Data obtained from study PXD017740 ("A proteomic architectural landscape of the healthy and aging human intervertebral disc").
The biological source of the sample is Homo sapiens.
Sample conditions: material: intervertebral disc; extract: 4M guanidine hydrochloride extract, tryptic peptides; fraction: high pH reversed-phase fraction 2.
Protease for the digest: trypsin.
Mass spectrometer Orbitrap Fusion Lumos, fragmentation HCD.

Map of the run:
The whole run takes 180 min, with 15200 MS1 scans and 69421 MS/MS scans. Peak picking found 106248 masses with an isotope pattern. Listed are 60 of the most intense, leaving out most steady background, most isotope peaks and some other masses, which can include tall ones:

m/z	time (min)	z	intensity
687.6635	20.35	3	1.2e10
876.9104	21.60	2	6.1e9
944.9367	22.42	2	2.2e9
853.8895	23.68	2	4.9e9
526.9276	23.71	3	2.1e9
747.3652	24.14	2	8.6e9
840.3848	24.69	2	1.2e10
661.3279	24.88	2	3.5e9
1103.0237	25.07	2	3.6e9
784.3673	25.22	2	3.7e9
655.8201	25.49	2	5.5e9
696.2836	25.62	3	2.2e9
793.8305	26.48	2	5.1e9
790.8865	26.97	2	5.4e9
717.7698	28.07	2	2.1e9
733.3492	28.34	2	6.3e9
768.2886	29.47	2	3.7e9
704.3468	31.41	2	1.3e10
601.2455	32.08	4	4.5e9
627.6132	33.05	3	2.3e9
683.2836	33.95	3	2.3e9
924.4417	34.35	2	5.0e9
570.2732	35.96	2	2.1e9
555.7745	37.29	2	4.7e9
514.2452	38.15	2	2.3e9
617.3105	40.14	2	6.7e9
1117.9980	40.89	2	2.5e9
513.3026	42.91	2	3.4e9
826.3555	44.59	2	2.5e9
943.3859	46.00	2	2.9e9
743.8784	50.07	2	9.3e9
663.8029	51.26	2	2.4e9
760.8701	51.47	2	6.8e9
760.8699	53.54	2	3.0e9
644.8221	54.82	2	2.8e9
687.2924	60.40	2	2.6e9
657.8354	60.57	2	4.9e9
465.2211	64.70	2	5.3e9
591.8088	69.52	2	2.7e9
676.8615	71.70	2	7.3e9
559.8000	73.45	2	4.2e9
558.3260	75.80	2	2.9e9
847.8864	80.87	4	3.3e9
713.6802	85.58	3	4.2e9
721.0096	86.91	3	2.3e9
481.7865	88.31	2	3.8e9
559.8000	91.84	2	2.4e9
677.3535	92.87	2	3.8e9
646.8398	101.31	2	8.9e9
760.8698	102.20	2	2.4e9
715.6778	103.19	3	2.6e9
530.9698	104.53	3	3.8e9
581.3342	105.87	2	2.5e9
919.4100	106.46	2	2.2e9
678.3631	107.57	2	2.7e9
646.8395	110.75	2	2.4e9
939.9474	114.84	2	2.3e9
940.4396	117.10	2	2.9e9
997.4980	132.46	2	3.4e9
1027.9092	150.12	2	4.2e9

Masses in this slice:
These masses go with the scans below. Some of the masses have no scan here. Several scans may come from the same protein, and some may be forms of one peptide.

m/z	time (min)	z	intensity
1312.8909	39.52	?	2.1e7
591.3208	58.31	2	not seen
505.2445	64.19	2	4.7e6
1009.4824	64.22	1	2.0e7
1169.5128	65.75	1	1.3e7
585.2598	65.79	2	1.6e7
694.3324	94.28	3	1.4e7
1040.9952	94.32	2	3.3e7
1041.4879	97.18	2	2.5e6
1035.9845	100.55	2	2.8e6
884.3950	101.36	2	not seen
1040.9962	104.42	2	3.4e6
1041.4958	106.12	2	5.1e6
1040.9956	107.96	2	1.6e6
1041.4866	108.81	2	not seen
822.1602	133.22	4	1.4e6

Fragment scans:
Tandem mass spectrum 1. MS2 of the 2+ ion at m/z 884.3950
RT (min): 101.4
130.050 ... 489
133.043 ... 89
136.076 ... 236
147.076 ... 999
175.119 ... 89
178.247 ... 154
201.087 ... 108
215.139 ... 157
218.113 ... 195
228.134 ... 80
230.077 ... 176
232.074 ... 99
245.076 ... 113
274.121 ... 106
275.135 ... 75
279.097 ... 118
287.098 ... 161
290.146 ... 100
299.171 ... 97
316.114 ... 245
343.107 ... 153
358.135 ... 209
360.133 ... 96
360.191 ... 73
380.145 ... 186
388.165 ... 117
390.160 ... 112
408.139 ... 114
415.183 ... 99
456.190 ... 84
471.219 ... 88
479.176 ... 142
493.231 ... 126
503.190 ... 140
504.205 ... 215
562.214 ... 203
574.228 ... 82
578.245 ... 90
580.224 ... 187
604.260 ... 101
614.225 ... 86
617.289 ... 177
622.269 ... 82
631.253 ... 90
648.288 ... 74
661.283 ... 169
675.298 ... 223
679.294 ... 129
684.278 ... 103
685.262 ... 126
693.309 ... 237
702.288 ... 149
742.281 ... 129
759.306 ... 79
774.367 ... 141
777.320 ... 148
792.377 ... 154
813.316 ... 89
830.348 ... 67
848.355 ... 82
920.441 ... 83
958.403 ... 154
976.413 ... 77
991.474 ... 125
Call: LTYDEAVQAC(cam)LNDGAQ
Estimated probability: 99%
Close rivals: nothing close
Source protein: Hyaluronan and proteoglycan link protein 1 (HAPLN1, P10915)
Peaks accounted for:
- 130.050: y1-NH3
- 133.043: immonium C(cam)
- 136.076: immonium Y
- 147.076: y1
- 201.087: y2-NH3
- 215.139: b2
- 218.113: y2
- 228.134: internal VQ
- 230.077: internal ND
- 232.074: internal AC(cam)
- 245.076: internal DE
- 274.121: internal C(cam)L
- 275.135: y3
- 279.097: internal YD
- 287.098: internal NDG
- 299.171: internal AVQ
- 316.114: internal DEA
- 358.135: internal NDGA
- 360.133: internal QAC(cam)
- 360.191: b3-H2O
- 380.145: internal TYD
- 388.165: internal C(cam)LN
- 390.160: y4
- 408.139: internal YDE
- 415.183: internal DEAV
- 479.176: internal YDEA
- 493.231: b4
- 503.190: internal C(cam)LND
- 504.205: y5
- 604.260: b5-H2O
- 617.289: y6
- 622.269: b5
- 675.298: b6-H2O
- 693.309: b6
- 759.306: y7-H2O
- 774.367: b7-H2O
- 777.320: y7
- 792.377: b7
- 830.348: y8-H2O
- 848.355: y8
- 920.441: b8
- 958.403: y9-H2O
- 976.413: y9
- 991.474: b9

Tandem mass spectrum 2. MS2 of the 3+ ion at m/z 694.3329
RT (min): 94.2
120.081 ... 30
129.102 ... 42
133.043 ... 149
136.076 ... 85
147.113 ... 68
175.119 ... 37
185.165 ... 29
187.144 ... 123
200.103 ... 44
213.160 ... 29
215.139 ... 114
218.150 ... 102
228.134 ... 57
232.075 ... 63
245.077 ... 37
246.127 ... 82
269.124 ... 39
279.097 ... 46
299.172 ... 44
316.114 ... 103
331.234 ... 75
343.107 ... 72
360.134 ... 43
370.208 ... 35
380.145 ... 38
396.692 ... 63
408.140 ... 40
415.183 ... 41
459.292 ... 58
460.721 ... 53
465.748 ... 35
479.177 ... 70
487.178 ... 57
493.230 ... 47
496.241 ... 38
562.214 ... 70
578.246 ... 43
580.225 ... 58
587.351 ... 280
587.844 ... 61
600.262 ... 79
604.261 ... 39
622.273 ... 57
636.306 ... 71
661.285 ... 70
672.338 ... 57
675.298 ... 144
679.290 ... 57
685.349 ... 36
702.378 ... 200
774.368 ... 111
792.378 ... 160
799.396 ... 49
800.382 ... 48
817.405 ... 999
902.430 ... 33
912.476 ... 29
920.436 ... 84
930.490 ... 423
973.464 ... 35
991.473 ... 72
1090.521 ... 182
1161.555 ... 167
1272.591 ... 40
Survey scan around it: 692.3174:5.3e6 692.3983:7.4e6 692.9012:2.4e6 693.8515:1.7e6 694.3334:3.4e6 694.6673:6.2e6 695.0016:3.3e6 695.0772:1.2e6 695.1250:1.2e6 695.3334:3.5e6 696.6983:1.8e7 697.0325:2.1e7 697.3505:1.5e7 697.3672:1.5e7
Against scan 1, the neutral mass is about 313.20 Da heavier. Recurring here: that scan's b2, b4, b5, b7, b8 and b9. Shifted by that mass: that scan's y5 to 817.405 (y8 here), y6 to 930.490 (y9 here), y7 to 1090.521 (y10 here), y8 to 1161.555 (y11 here).
Call: LTYDEAVQAC(cam)LN(deam)DGAQIAK
Estimated probability: 99%
Close rivals: nothing close
Source protein: Hyaluronan and proteoglycan link protein 1 (HAPLN1, P10915)
Peaks accounted for:
- 129.102: y1-H2O
- 133.043: immonium C(cam)
- 136.076: immonium Y
- 147.113: y1
- 187.144: a2
- 200.103: internal QA
- 215.139: b2
- 218.150: y2
- 228.134: internal VQ
- 232.075: internal AC(cam)
- 245.077: internal DE
- 279.097: internal YD
- 299.172: internal AVQ
- 316.114: internal DEA
- 331.234: y3
- 360.134: internal QAC(cam)
- 370.208: internal AVQA
- 380.145: internal TYD
- 408.140: internal YDE
- 415.183: internal DEAV
- 459.292: y4
- 465.748: y9²⁺
- 479.177: internal YDEA
- 493.230: b4
- 587.351: y6
- 604.261: b5-H2O
- 622.273: b5
- 636.306: y12-H2O²⁺
- 675.298: b6-H2O
- 685.349: y7-NH3
- 702.378: y7
- 774.368: b7-H2O
- 792.378: b7
- 799.396: y8-H2O
- 800.382: y8-NH3
- 817.405: y8
- 902.430: b8-H2O
- 912.476: y9-H2O
- 920.436: b8
- 930.490: y9
- 973.464: b9-H2O
- 991.473: b9
- 1090.521: y10
- 1161.555: y11
- 1272.591: y12-NH3

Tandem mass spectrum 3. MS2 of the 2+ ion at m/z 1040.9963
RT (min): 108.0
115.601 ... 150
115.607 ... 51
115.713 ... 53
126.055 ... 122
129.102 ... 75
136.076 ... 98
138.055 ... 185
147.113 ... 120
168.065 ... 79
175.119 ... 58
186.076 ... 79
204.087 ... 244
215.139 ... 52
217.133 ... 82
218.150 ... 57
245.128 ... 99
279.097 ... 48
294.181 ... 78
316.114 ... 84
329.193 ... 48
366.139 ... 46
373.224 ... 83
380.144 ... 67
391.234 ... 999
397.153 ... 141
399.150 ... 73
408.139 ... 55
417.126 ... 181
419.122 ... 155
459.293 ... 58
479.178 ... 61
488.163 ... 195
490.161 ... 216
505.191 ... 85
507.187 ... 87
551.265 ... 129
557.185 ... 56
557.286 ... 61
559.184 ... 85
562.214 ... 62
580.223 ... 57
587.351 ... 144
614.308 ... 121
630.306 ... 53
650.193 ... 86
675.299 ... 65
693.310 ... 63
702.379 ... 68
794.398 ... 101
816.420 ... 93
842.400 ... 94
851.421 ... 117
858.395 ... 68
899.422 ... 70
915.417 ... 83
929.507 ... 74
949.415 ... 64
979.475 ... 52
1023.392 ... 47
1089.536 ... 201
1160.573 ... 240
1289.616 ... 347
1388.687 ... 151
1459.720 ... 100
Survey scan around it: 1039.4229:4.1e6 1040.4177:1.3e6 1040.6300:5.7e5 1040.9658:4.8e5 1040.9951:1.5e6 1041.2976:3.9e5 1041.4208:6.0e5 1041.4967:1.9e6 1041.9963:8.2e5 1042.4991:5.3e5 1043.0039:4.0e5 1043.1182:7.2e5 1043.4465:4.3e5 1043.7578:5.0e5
The same neutral mass as scan 2, in a different charge state, but 14 min later. A modification may sit on another residue here, which would move the fragments between the two sites. Recurring here: that scan's b2, y1, y2, y4, y6 and y7.
Call: LTYDEAVQ(deam)AC(cam)LNDGAQIAK
Estimated probability: 99%
Close rivals: nothing close
Source protein: Hyaluronan and proteoglycan link protein 1 (HAPLN1, P10915)
Peaks accounted for:
- 129.102: y1-H2O
- 136.076: immonium Y
- 147.113: y1
- 215.139: b2
- 218.150: y2
- 316.114: internal DEA
- 380.144: internal TYD
- 408.139: internal YDE
- 459.293: y4
- 479.178: internal YDEA
- 587.351: y6
- 675.299: b6-H2O
- 693.310: b6
- 702.379: y7
- 816.420: y8
- 929.507: y9
- 1089.536: y10
- 1160.573: y11
- 1289.616: y12
- 1388.687: y13
- 1459.720: y14

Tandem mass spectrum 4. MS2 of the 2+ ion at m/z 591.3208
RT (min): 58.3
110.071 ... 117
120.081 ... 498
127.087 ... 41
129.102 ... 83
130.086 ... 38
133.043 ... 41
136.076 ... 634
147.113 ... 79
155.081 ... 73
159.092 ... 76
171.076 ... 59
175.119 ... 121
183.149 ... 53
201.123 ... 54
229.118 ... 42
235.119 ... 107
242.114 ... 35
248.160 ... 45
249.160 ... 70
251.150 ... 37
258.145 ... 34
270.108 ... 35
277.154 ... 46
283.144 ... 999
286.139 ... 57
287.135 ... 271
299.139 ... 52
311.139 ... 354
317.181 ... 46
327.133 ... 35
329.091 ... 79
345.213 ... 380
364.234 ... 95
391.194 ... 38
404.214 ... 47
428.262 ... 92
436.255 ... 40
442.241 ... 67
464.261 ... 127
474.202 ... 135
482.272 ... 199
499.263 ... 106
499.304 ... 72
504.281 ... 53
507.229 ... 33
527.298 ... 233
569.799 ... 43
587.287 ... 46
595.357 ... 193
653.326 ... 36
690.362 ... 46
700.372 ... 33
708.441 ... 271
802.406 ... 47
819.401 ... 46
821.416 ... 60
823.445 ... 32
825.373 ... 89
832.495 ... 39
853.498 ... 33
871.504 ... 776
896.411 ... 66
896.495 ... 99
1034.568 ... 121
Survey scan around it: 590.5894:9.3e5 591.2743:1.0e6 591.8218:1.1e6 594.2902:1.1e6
Call: FYYLIHPTK
Estimated probability: 99%
Close rivals: nothing close
Source protein: Hyaluronan and proteoglycan link protein 1 (HAPLN1, P10915)
Peaks accounted for:
- 110.071: immonium H
- 120.081: immonium F
- 129.102: y1-H2O
- 130.086: y1-NH3
- 136.076: immonium Y
- 147.113: y1
- 235.119: internal HP
- 248.160: y2
- 249.160: internal YL-CO
- 251.150: internal IH
- 277.154: internal YL
- 283.144: a2
- 299.139: internal YY-CO
- 311.139: b2
- 327.133: internal YY
- 345.213: y3
- 364.234: internal LIH
- 436.255: y7²⁺
- 464.261: y4-H2O
- 474.202: b3
- 482.272: y4
- 527.298: internal YLIH
- 587.287: b4
- 595.357: y5
- 700.372: b5
- 708.441: y6
- 853.498: y7-H2O
- 871.504: y7
- 1034.568: y8

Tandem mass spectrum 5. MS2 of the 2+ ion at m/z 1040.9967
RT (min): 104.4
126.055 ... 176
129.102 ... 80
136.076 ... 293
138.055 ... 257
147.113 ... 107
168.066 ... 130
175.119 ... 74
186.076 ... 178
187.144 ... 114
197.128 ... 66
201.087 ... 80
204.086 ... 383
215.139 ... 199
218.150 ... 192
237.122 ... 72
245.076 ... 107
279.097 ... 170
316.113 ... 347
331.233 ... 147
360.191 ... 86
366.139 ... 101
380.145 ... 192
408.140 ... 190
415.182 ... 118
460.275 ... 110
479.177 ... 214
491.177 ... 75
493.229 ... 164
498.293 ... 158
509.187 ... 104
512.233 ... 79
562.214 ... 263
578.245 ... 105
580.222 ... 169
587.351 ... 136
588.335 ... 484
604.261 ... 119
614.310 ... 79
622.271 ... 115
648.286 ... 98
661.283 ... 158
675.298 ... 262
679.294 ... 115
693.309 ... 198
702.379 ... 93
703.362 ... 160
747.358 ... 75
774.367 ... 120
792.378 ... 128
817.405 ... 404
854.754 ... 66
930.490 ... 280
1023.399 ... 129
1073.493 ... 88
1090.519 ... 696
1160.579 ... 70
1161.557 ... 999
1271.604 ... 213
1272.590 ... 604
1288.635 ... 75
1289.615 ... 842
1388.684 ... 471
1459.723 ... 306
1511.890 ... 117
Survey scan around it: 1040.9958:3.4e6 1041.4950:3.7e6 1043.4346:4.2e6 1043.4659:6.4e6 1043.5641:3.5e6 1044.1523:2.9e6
Same precursor as scan 3, but 4 min earlier. A modification may sit on another residue here, which would move the fragments between the two sites. Shared peaks include that scan's b2, b6, y1, y2, y12, y13 and y14.
Call: LTYDEAVQAC(cam)LNDGAQ(deam)IAK
Estimated probability: 95%
Close rivals: nothing close
Source protein: Hyaluronan and proteoglycan link protein 1 (HAPLN1, P10915)
Peaks accounted for:
- 129.102: y1-H2O
- 136.076: immonium Y
- 147.113: y1
- 187.144: a2
- 197.128: b2-H2O
- 201.087: internal EA
- 215.139: b2
- 218.150: y2
- 245.076: internal DE
- 279.097: internal YD
- 316.113: internal DEA
- 331.233: y3
- 360.191: b3-H2O
- 380.145: internal TYD
- 408.140: internal YDE
- 415.182: internal DEAV
- 460.275: y4
- 479.177: internal YDEA
- 493.229: b4
- 509.187: internal TYDE
- 588.335: y6
- 604.261: b5-H2O
- 622.271: b5
- 675.298: b6-H2O
- 693.309: b6
- 703.362: y7
- 774.367: b7-H2O
- 792.378: b7
- 817.405: y8
- 930.490: y9
- 1073.493: y10-NH3
- 1090.519: y10
- 1161.557: y11
- 1271.604: y12-H2O
- 1272.590: y12-NH3
- 1289.615: y12
- 1388.684: y13
- 1459.723: y14

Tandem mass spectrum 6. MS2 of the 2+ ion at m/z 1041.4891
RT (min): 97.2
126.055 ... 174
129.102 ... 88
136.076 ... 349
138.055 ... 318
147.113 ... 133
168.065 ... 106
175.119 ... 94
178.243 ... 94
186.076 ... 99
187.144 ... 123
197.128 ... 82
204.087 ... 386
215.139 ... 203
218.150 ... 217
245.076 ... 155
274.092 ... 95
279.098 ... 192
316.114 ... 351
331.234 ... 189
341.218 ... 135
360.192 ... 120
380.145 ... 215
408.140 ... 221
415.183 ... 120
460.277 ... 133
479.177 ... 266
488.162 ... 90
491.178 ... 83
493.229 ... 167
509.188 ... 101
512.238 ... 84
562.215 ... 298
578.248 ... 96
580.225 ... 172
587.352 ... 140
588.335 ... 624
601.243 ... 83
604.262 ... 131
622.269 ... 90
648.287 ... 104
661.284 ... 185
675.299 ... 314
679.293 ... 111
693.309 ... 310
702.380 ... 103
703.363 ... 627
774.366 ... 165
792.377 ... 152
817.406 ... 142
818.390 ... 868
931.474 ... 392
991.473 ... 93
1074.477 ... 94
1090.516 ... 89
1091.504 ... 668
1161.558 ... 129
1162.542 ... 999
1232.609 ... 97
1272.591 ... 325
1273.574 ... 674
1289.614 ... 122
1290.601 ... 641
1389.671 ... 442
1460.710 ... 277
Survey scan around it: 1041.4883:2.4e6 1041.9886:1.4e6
Compared with scan 5, this peptide measures about 0.98 Da heavier. Shared peaks include that scan's b6, b7, y1, y2, y3, y4, y6 and y7. Shifted by that mass: scan 5's y8 to 818.390, y9 to 931.474, y10 to 1091.504, y11 to 1162.542, y12 to 1290.601.
Call: LTYDEAVQAC(cam)LN(deam)DGAQ(deam)IAK
Estimated probability: 98%
Close rivals: nothing close
Source protein: Hyaluronan and proteoglycan link protein 1 (HAPLN1, P10915)
Peaks accounted for:
- 129.102: y1-H2O
- 136.076: immonium Y
- 147.113: y1
- 187.144: a2
- 197.128: b2-H2O
- 215.139: b2
- 218.150: y2
- 245.076: internal DE
- 279.098: internal YD
- 316.114: internal DEA
- 331.234: y3
- 360.192: b3-H2O
- 380.145: internal TYD
- 408.140: internal YDE
- 415.183: internal DEAV
- 460.277: y4
- 479.177: internal YDEA
- 493.229: b4
- 509.188: internal TYDE
- 588.335: y6
- 604.262: b5-H2O
- 622.269: b5
- 675.299: b6-H2O
- 693.309: b6
- 703.363: y7
- 774.366: b7-H2O
- 792.377: b7
- 818.390: y8
- 931.474: y9
- 991.473: b9
- 1074.477: y10-NH3
- 1091.504: y10
- 1162.542: y11
- 1272.591: y12-H2O
- 1273.574: y12-NH3
- 1290.601: y12
- 1389.671: y13
- 1460.710: y14

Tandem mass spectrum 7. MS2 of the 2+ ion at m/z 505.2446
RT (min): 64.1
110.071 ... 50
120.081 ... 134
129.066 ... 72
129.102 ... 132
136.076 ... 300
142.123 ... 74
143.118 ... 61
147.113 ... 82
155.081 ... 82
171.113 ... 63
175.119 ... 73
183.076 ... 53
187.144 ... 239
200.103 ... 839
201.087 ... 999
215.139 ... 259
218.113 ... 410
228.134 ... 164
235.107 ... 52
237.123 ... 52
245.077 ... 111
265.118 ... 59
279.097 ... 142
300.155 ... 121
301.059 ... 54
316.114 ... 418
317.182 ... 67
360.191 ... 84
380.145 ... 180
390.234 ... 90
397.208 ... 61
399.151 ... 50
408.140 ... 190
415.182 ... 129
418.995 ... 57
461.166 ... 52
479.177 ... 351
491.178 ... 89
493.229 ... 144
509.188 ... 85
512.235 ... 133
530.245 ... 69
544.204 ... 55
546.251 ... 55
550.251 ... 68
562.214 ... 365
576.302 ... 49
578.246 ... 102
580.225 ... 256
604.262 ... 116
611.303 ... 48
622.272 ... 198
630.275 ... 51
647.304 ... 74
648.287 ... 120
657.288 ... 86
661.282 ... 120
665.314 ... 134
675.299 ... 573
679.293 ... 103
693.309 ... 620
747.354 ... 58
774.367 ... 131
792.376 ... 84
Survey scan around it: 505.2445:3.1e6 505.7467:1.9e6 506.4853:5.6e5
Relative to scan 1, this peptide measures about 758.30 Da lighter. Recurring here: scan 1's b2, b4, b5, b6 and b7. Moved by the same mass: scan 1's y9 to 218.113 (y2 here).
Call: LTYDEAVQA
Estimated probability: 99%
Close rivals: nothing close
Source protein: Hyaluronan and proteoglycan link protein 1 (HAPLN1, P10915)
Peaks accounted for:
- 136.076: immonium Y
- 143.118: internal AV-CO
- 171.113: internal AV
- 187.144: a2
- 200.103: y2-H2O
- 201.087: y2-NH3
- 215.139: b2
- 218.113: y2
- 228.134: internal VQ
- 237.123: internal TY-CO
- 245.077: internal DE
- 265.118: internal TY
- 279.097: internal YD
- 300.155: y3-NH3
- 316.114: internal DEA
- 317.182: y3
- 360.191: b3-H2O
- 380.145: internal TYD
- 408.140: internal YDE
- 415.182: internal DEAV
- 479.177: internal YDEA
- 493.229: b4
- 509.188: internal TYDE
- 604.262: b5-H2O
- 622.272: b5
- 665.314: a6
- 675.299: b6-H2O
- 693.309: b6
- 774.367: b7-H2O
- 792.376: b7

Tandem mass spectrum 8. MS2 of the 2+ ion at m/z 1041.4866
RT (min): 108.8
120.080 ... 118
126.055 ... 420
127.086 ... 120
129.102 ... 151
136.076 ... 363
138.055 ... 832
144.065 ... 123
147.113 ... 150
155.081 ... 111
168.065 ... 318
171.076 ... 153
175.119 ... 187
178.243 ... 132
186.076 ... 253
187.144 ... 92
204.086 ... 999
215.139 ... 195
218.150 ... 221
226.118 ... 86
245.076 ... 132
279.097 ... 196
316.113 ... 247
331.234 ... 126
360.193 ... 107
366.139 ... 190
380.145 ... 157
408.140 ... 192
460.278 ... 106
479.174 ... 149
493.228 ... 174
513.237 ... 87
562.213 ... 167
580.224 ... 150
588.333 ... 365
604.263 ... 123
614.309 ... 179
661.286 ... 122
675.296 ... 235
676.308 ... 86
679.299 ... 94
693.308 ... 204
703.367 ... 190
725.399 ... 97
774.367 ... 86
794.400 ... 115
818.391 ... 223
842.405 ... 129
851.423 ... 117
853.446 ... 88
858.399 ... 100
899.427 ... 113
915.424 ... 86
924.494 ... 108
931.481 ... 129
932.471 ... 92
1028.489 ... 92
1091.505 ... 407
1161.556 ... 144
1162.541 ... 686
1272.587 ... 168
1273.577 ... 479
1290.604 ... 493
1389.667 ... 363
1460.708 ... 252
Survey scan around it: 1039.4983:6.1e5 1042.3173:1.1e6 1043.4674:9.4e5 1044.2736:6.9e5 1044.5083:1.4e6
Same precursor as scan 6, but 12 min later. Shared peaks include that scan's y7, y8, y9, y10, y11, y12, y13 and y14.
Call: LTYDEAVQAC(cam)LN(deam)DGAQ(deam)IAK
Estimated probability: 99%
Close rivals: nothing close
Source protein: Hyaluronan and proteoglycan link protein 1 (HAPLN1, P10915)
Peaks accounted for:
- 129.102: y1-H2O
- 136.076: immonium Y
- 147.113: y1
- 187.144: a2
- 215.139: b2
- 218.150: y2
- 245.076: internal DE
- 279.097: internal YD
- 316.113: internal DEA
- 331.234: y3
- 360.193: b3-H2O
- 380.145: internal TYD
- 408.140: internal YDE
- 460.278: y4
- 479.174: internal YDEA
- 493.228: b4
- 588.333: y6
- 604.263: b5-H2O
- 675.296: b6-H2O
- 693.308: b6
- 703.367: y7
- 774.367: b7-H2O
- 818.391: y8
- 931.481: y9
- 1091.505: y10
- 1162.541: y11
- 1272.587: y12-H2O
- 1273.577: y12-NH3
- 1290.604: y12
- 1389.667: y13
- 1460.708: y14

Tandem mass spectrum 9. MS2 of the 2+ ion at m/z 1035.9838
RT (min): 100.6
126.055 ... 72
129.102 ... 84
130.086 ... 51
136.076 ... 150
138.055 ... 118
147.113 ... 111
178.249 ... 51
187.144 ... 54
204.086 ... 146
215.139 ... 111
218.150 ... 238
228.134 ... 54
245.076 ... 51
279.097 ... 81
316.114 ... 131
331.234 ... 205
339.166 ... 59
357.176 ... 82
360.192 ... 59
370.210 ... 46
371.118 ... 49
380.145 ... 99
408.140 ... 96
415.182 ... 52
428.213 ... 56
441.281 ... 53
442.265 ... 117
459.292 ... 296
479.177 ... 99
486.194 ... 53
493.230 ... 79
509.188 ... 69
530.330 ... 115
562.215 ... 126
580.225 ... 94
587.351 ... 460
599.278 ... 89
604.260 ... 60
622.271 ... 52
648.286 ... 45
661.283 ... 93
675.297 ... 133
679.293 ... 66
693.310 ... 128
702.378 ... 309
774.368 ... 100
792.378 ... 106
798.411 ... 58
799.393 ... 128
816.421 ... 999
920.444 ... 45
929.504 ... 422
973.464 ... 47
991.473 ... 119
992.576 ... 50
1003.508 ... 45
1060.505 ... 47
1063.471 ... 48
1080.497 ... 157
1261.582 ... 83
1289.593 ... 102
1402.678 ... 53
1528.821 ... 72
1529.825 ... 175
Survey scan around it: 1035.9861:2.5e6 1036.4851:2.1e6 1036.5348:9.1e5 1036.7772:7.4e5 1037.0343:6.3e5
Relative to scan 2, the neutral mass is about 10.02 Da lighter. Shared peaks include that scan's b8, b9, y1, y2, y3, y4, y6 and y7. Moved by the same mass: that scan's y10 to 1080.497.
Call: LTYDEAVQAC(triox)LNDGAQIAK
Estimated probability: 90%
Close rivals: nothing close
Source protein: Hyaluronan and proteoglycan link protein 1 (HAPLN1, P10915)
Peaks accounted for:
- 129.102: y1-H2O
- 130.086: y1-NH3
- 136.076: immonium Y
- 147.113: y1
- 187.144: a2
- 215.139: b2
- 218.150: y2
- 228.134: internal VQ
- 245.076: internal DE
- 279.097: internal YD
- 316.114: internal DEA
- 331.234: y3
- 360.192: b3-H2O
- 370.210: internal AVQA
- 380.145: internal TYD
- 408.140: internal YDE
- 415.182: internal DEAV
- 428.213: internal EAVQ
- 441.281: y4-H2O
- 442.265: y4-NH3
- 459.292: y4
- 479.177: internal YDEA
- 493.230: b4
- 509.188: internal TYDE
- 530.330: y5
- 587.351: y6
- 604.260: b5-H2O
- 622.271: b5
- 675.297: b6-H2O
- 693.310: b6
- 702.378: y7
- 774.368: b7-H2O
- 792.378: b7
- 798.411: y8-H2O
- 799.393: y8-NH3
- 816.421: y8
- 920.444: b8
- 929.504: y9
- 973.464: b9-H2O
- 991.473: b9
- 1063.471: y10-NH3
- 1080.497: y10
- 1261.582: y12-H2O

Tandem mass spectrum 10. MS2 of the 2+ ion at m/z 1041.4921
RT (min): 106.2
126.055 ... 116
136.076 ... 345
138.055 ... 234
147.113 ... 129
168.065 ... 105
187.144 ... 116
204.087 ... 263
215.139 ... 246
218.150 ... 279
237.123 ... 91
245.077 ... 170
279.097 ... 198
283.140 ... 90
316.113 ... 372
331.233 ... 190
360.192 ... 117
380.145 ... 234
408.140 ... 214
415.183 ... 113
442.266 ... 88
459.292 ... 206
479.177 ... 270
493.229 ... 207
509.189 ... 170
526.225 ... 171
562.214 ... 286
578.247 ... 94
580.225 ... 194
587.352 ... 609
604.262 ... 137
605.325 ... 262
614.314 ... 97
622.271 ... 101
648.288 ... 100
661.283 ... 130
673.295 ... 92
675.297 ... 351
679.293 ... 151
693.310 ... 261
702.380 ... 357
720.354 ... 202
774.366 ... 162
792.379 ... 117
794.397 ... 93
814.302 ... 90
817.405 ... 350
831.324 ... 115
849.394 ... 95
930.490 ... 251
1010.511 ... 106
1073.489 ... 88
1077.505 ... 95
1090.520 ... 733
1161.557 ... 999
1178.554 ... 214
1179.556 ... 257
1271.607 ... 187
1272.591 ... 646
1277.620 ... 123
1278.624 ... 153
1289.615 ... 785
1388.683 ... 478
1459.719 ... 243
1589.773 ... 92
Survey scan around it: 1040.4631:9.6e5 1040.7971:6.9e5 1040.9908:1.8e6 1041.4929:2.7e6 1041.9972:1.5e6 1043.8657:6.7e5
Call: LTYDEAVQAC(cam)LN(deam)DGAQIAK with an M+1 precursor
Estimated probability: 90%
Close rivals: nothing close
Source protein: Hyaluronan and proteoglycan link protein 1 (HAPLN1, P10915)
Peaks accounted for:
- 136.076: immonium Y
- 147.113: y1
- 187.144: a2
- 215.139: b2
- 218.150: y2
- 245.077: internal DE
- 279.097: internal YD
- 316.113: internal DEA
- 331.233: y3
- 360.192: b3-H2O
- 380.145: internal TYD
- 408.140: internal YDE
- 415.183: internal DEAV
- 442.266: y4-NH3
- 459.292: y4
- 479.177: internal YDEA
- 493.229: b4
- 509.189: internal TYDE
- 587.352: y6
- 604.262: b5-H2O
- 622.271: b5
- 675.297: b6-H2O
- 693.310: b6
- 702.380: y7
- 774.366: b7-H2O
- 792.379: b7
- 817.405: y8
- 930.490: y9
- 1073.489: y10-NH3
- 1090.520: y10
- 1161.557: y11
- 1271.607: y12-H2O
- 1272.591: y12-NH3
- 1289.615: y12
- 1388.683: y13
- 1459.719: y14

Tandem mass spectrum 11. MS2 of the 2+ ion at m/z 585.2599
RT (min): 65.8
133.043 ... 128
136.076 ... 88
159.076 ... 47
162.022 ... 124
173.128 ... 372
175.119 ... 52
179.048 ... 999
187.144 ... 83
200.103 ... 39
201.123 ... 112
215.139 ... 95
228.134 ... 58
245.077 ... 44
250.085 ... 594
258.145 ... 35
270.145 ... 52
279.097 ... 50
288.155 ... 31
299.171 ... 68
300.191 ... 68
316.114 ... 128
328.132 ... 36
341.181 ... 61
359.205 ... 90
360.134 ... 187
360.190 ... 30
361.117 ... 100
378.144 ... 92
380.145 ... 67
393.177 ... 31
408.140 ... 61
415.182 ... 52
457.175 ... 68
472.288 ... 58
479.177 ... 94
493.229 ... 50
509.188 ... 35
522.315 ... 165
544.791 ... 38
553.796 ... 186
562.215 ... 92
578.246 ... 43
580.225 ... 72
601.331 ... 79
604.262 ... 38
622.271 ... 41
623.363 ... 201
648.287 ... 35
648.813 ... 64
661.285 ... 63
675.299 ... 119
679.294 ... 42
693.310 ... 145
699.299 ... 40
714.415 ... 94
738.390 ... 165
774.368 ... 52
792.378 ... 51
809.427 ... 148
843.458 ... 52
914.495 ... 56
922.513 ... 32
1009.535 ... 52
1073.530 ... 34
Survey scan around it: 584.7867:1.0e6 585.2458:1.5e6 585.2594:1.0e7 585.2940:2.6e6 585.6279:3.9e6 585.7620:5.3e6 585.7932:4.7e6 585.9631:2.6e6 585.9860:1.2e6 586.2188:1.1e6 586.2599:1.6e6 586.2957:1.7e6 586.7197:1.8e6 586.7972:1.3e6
Relative to scan 7, this peptide measures about 160.03 Da heavier. Shared peaks include that scan's b2, b4, b5, b6 and b7. Moved by the same mass: that scan's y2 to 378.144 (y3 here).
Call: LTYDEAVQAC(cam)
Estimated probability: 99%
Close rivals: nothing close
Source protein: Hyaluronan and proteoglycan link protein 1 (HAPLN1, P10915)
Peaks accounted for:
- 133.043: immonium C(cam)
- 136.076: immonium Y
- 179.048: y1
- 187.144: a2
- 215.139: b2
- 250.085: y2
- 299.171: internal AVQ
- 316.114: internal DEA
- 360.134: y3-H2O
- 360.190: b3-H2O
- 361.117: y3-NH3
- 378.144: y3
- 380.145: internal TYD
- 408.140: internal YDE
- 415.182: internal DEAV
- 479.177: internal YDEA
- 493.229: b4
- 509.188: internal TYDE
- 604.262: b5-H2O
- 622.271: b5
- 675.299: b6-H2O
- 693.310: b6
- 774.368: b7-H2O
- 792.378: b7

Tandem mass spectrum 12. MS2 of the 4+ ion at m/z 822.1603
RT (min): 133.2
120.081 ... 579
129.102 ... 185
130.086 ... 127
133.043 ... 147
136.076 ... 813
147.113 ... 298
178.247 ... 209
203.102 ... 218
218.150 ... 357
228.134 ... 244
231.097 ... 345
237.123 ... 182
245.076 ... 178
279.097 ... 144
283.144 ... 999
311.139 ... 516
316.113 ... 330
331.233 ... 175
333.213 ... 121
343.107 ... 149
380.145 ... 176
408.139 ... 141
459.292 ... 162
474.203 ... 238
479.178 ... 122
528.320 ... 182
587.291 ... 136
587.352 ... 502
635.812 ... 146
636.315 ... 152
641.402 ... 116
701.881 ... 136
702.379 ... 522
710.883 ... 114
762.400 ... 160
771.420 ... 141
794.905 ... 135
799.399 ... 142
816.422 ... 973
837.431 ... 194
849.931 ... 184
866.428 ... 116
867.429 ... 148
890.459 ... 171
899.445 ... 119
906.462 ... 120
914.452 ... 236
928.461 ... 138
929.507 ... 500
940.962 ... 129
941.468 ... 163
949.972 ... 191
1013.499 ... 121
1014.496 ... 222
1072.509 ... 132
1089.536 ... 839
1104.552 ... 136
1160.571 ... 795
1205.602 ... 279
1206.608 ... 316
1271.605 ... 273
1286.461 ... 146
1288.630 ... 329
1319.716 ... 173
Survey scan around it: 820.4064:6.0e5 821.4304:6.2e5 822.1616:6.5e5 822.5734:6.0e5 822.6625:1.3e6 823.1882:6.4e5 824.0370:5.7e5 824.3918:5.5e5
Call: FYYLIHPTK(carb)LTYDEAVQAC(cam)LNDGAQIAK
Estimated probability: 40%
Close rivals: nothing close
Source protein: Hyaluronan and proteoglycan link protein 1 (HAPLN1, P10915), if the peptide is right
Peaks accounted for:
- 120.081: immonium F
- 129.102: y1-H2O
- 130.086: y1-NH3
- 133.043: immonium C(cam)
- 136.076: immonium Y
- 147.113: y1
- 218.150: y2
- 228.134: internal VQ
- 245.076: internal DE
- 279.097: internal YD
- 283.144: a2
- 311.139: b2
- 316.113: internal DEA
- 331.233: y3
- 380.145: internal TYD
- 408.139: internal YDE
- 459.292: y4
- 474.203: b3
- 479.178: internal YDEA
- 587.291: b4
- 587.352: y6
- 635.812: y12-H2O²⁺
- 636.315: y12-H2O²⁺ isotope
- 701.881: b11-H2O²⁺
- 702.379: y7
- 710.883: b11²⁺
- 799.399: y8-NH3
- 816.422: y8
- 837.431: b6
- 849.931: b13²⁺
- 914.452: b14²⁺
- 929.507: y9
- 940.962: b15-H2O²⁺
- 941.468: b15-H2O²⁺ isotope
- 949.972: b15²⁺
- 1072.509: y10-NH3
- 1089.536: y10
- 1160.571: y11
- 1271.605: y12-NH3
- 1288.630: y12
- 1319.716: b10

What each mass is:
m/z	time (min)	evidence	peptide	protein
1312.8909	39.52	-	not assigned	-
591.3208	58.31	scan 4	FYYLIHPTK	HAPLN1
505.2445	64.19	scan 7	LTYDEAVQA	HAPLN1
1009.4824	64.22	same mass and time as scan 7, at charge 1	LTYDEAVQA	HAPLN1
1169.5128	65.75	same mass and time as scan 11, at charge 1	LTYDEAVQAC(cam)	HAPLN1
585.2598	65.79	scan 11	LTYDEAVQAC(cam)	HAPLN1
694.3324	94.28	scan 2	LTYDEAVQAC(cam)LN(deam)DGAQIAK	HAPLN1
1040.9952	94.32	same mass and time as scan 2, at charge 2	LTYDEAVQAC(cam)LN(deam)DGAQIAK	HAPLN1
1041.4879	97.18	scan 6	LTYDEAVQAC(cam)LN(deam)DGAQ(deam)IAK	HAPLN1
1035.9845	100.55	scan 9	LTYDEAVQAC(triox)LNDGAQIAK	HAPLN1
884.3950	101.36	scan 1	LTYDEAVQAC(cam)LNDGAQ	HAPLN1
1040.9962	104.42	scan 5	LTYDEAVQAC(cam)LNDGAQ(deam)IAK	HAPLN1
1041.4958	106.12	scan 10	LTYDEAVQAC(cam)LN(deam)DGAQIAK with an M+1 precursor	HAPLN1
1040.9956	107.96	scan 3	LTYDEAVQ(deam)AC(cam)LNDGAQIAK	HAPLN1
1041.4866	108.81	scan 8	LTYDEAVQAC(cam)LN(deam)DGAQ(deam)IAK	HAPLN1
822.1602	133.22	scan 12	FYYLIHPTK(carb)LTYDEAVQAC(cam)LNDGAQIAK (only a guess)	HAPLN1, if the peptide is right

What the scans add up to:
- Scans 1, 2, 3, 4, 5, 6, 7, 8, 9, 10 and 11: 5 peptides of Hyaluronan and proteoglycan link protein 1 (HAPLN1, P10915). These scans cover residues 261-288 of its 354 residues. Scan 12 may belong here too.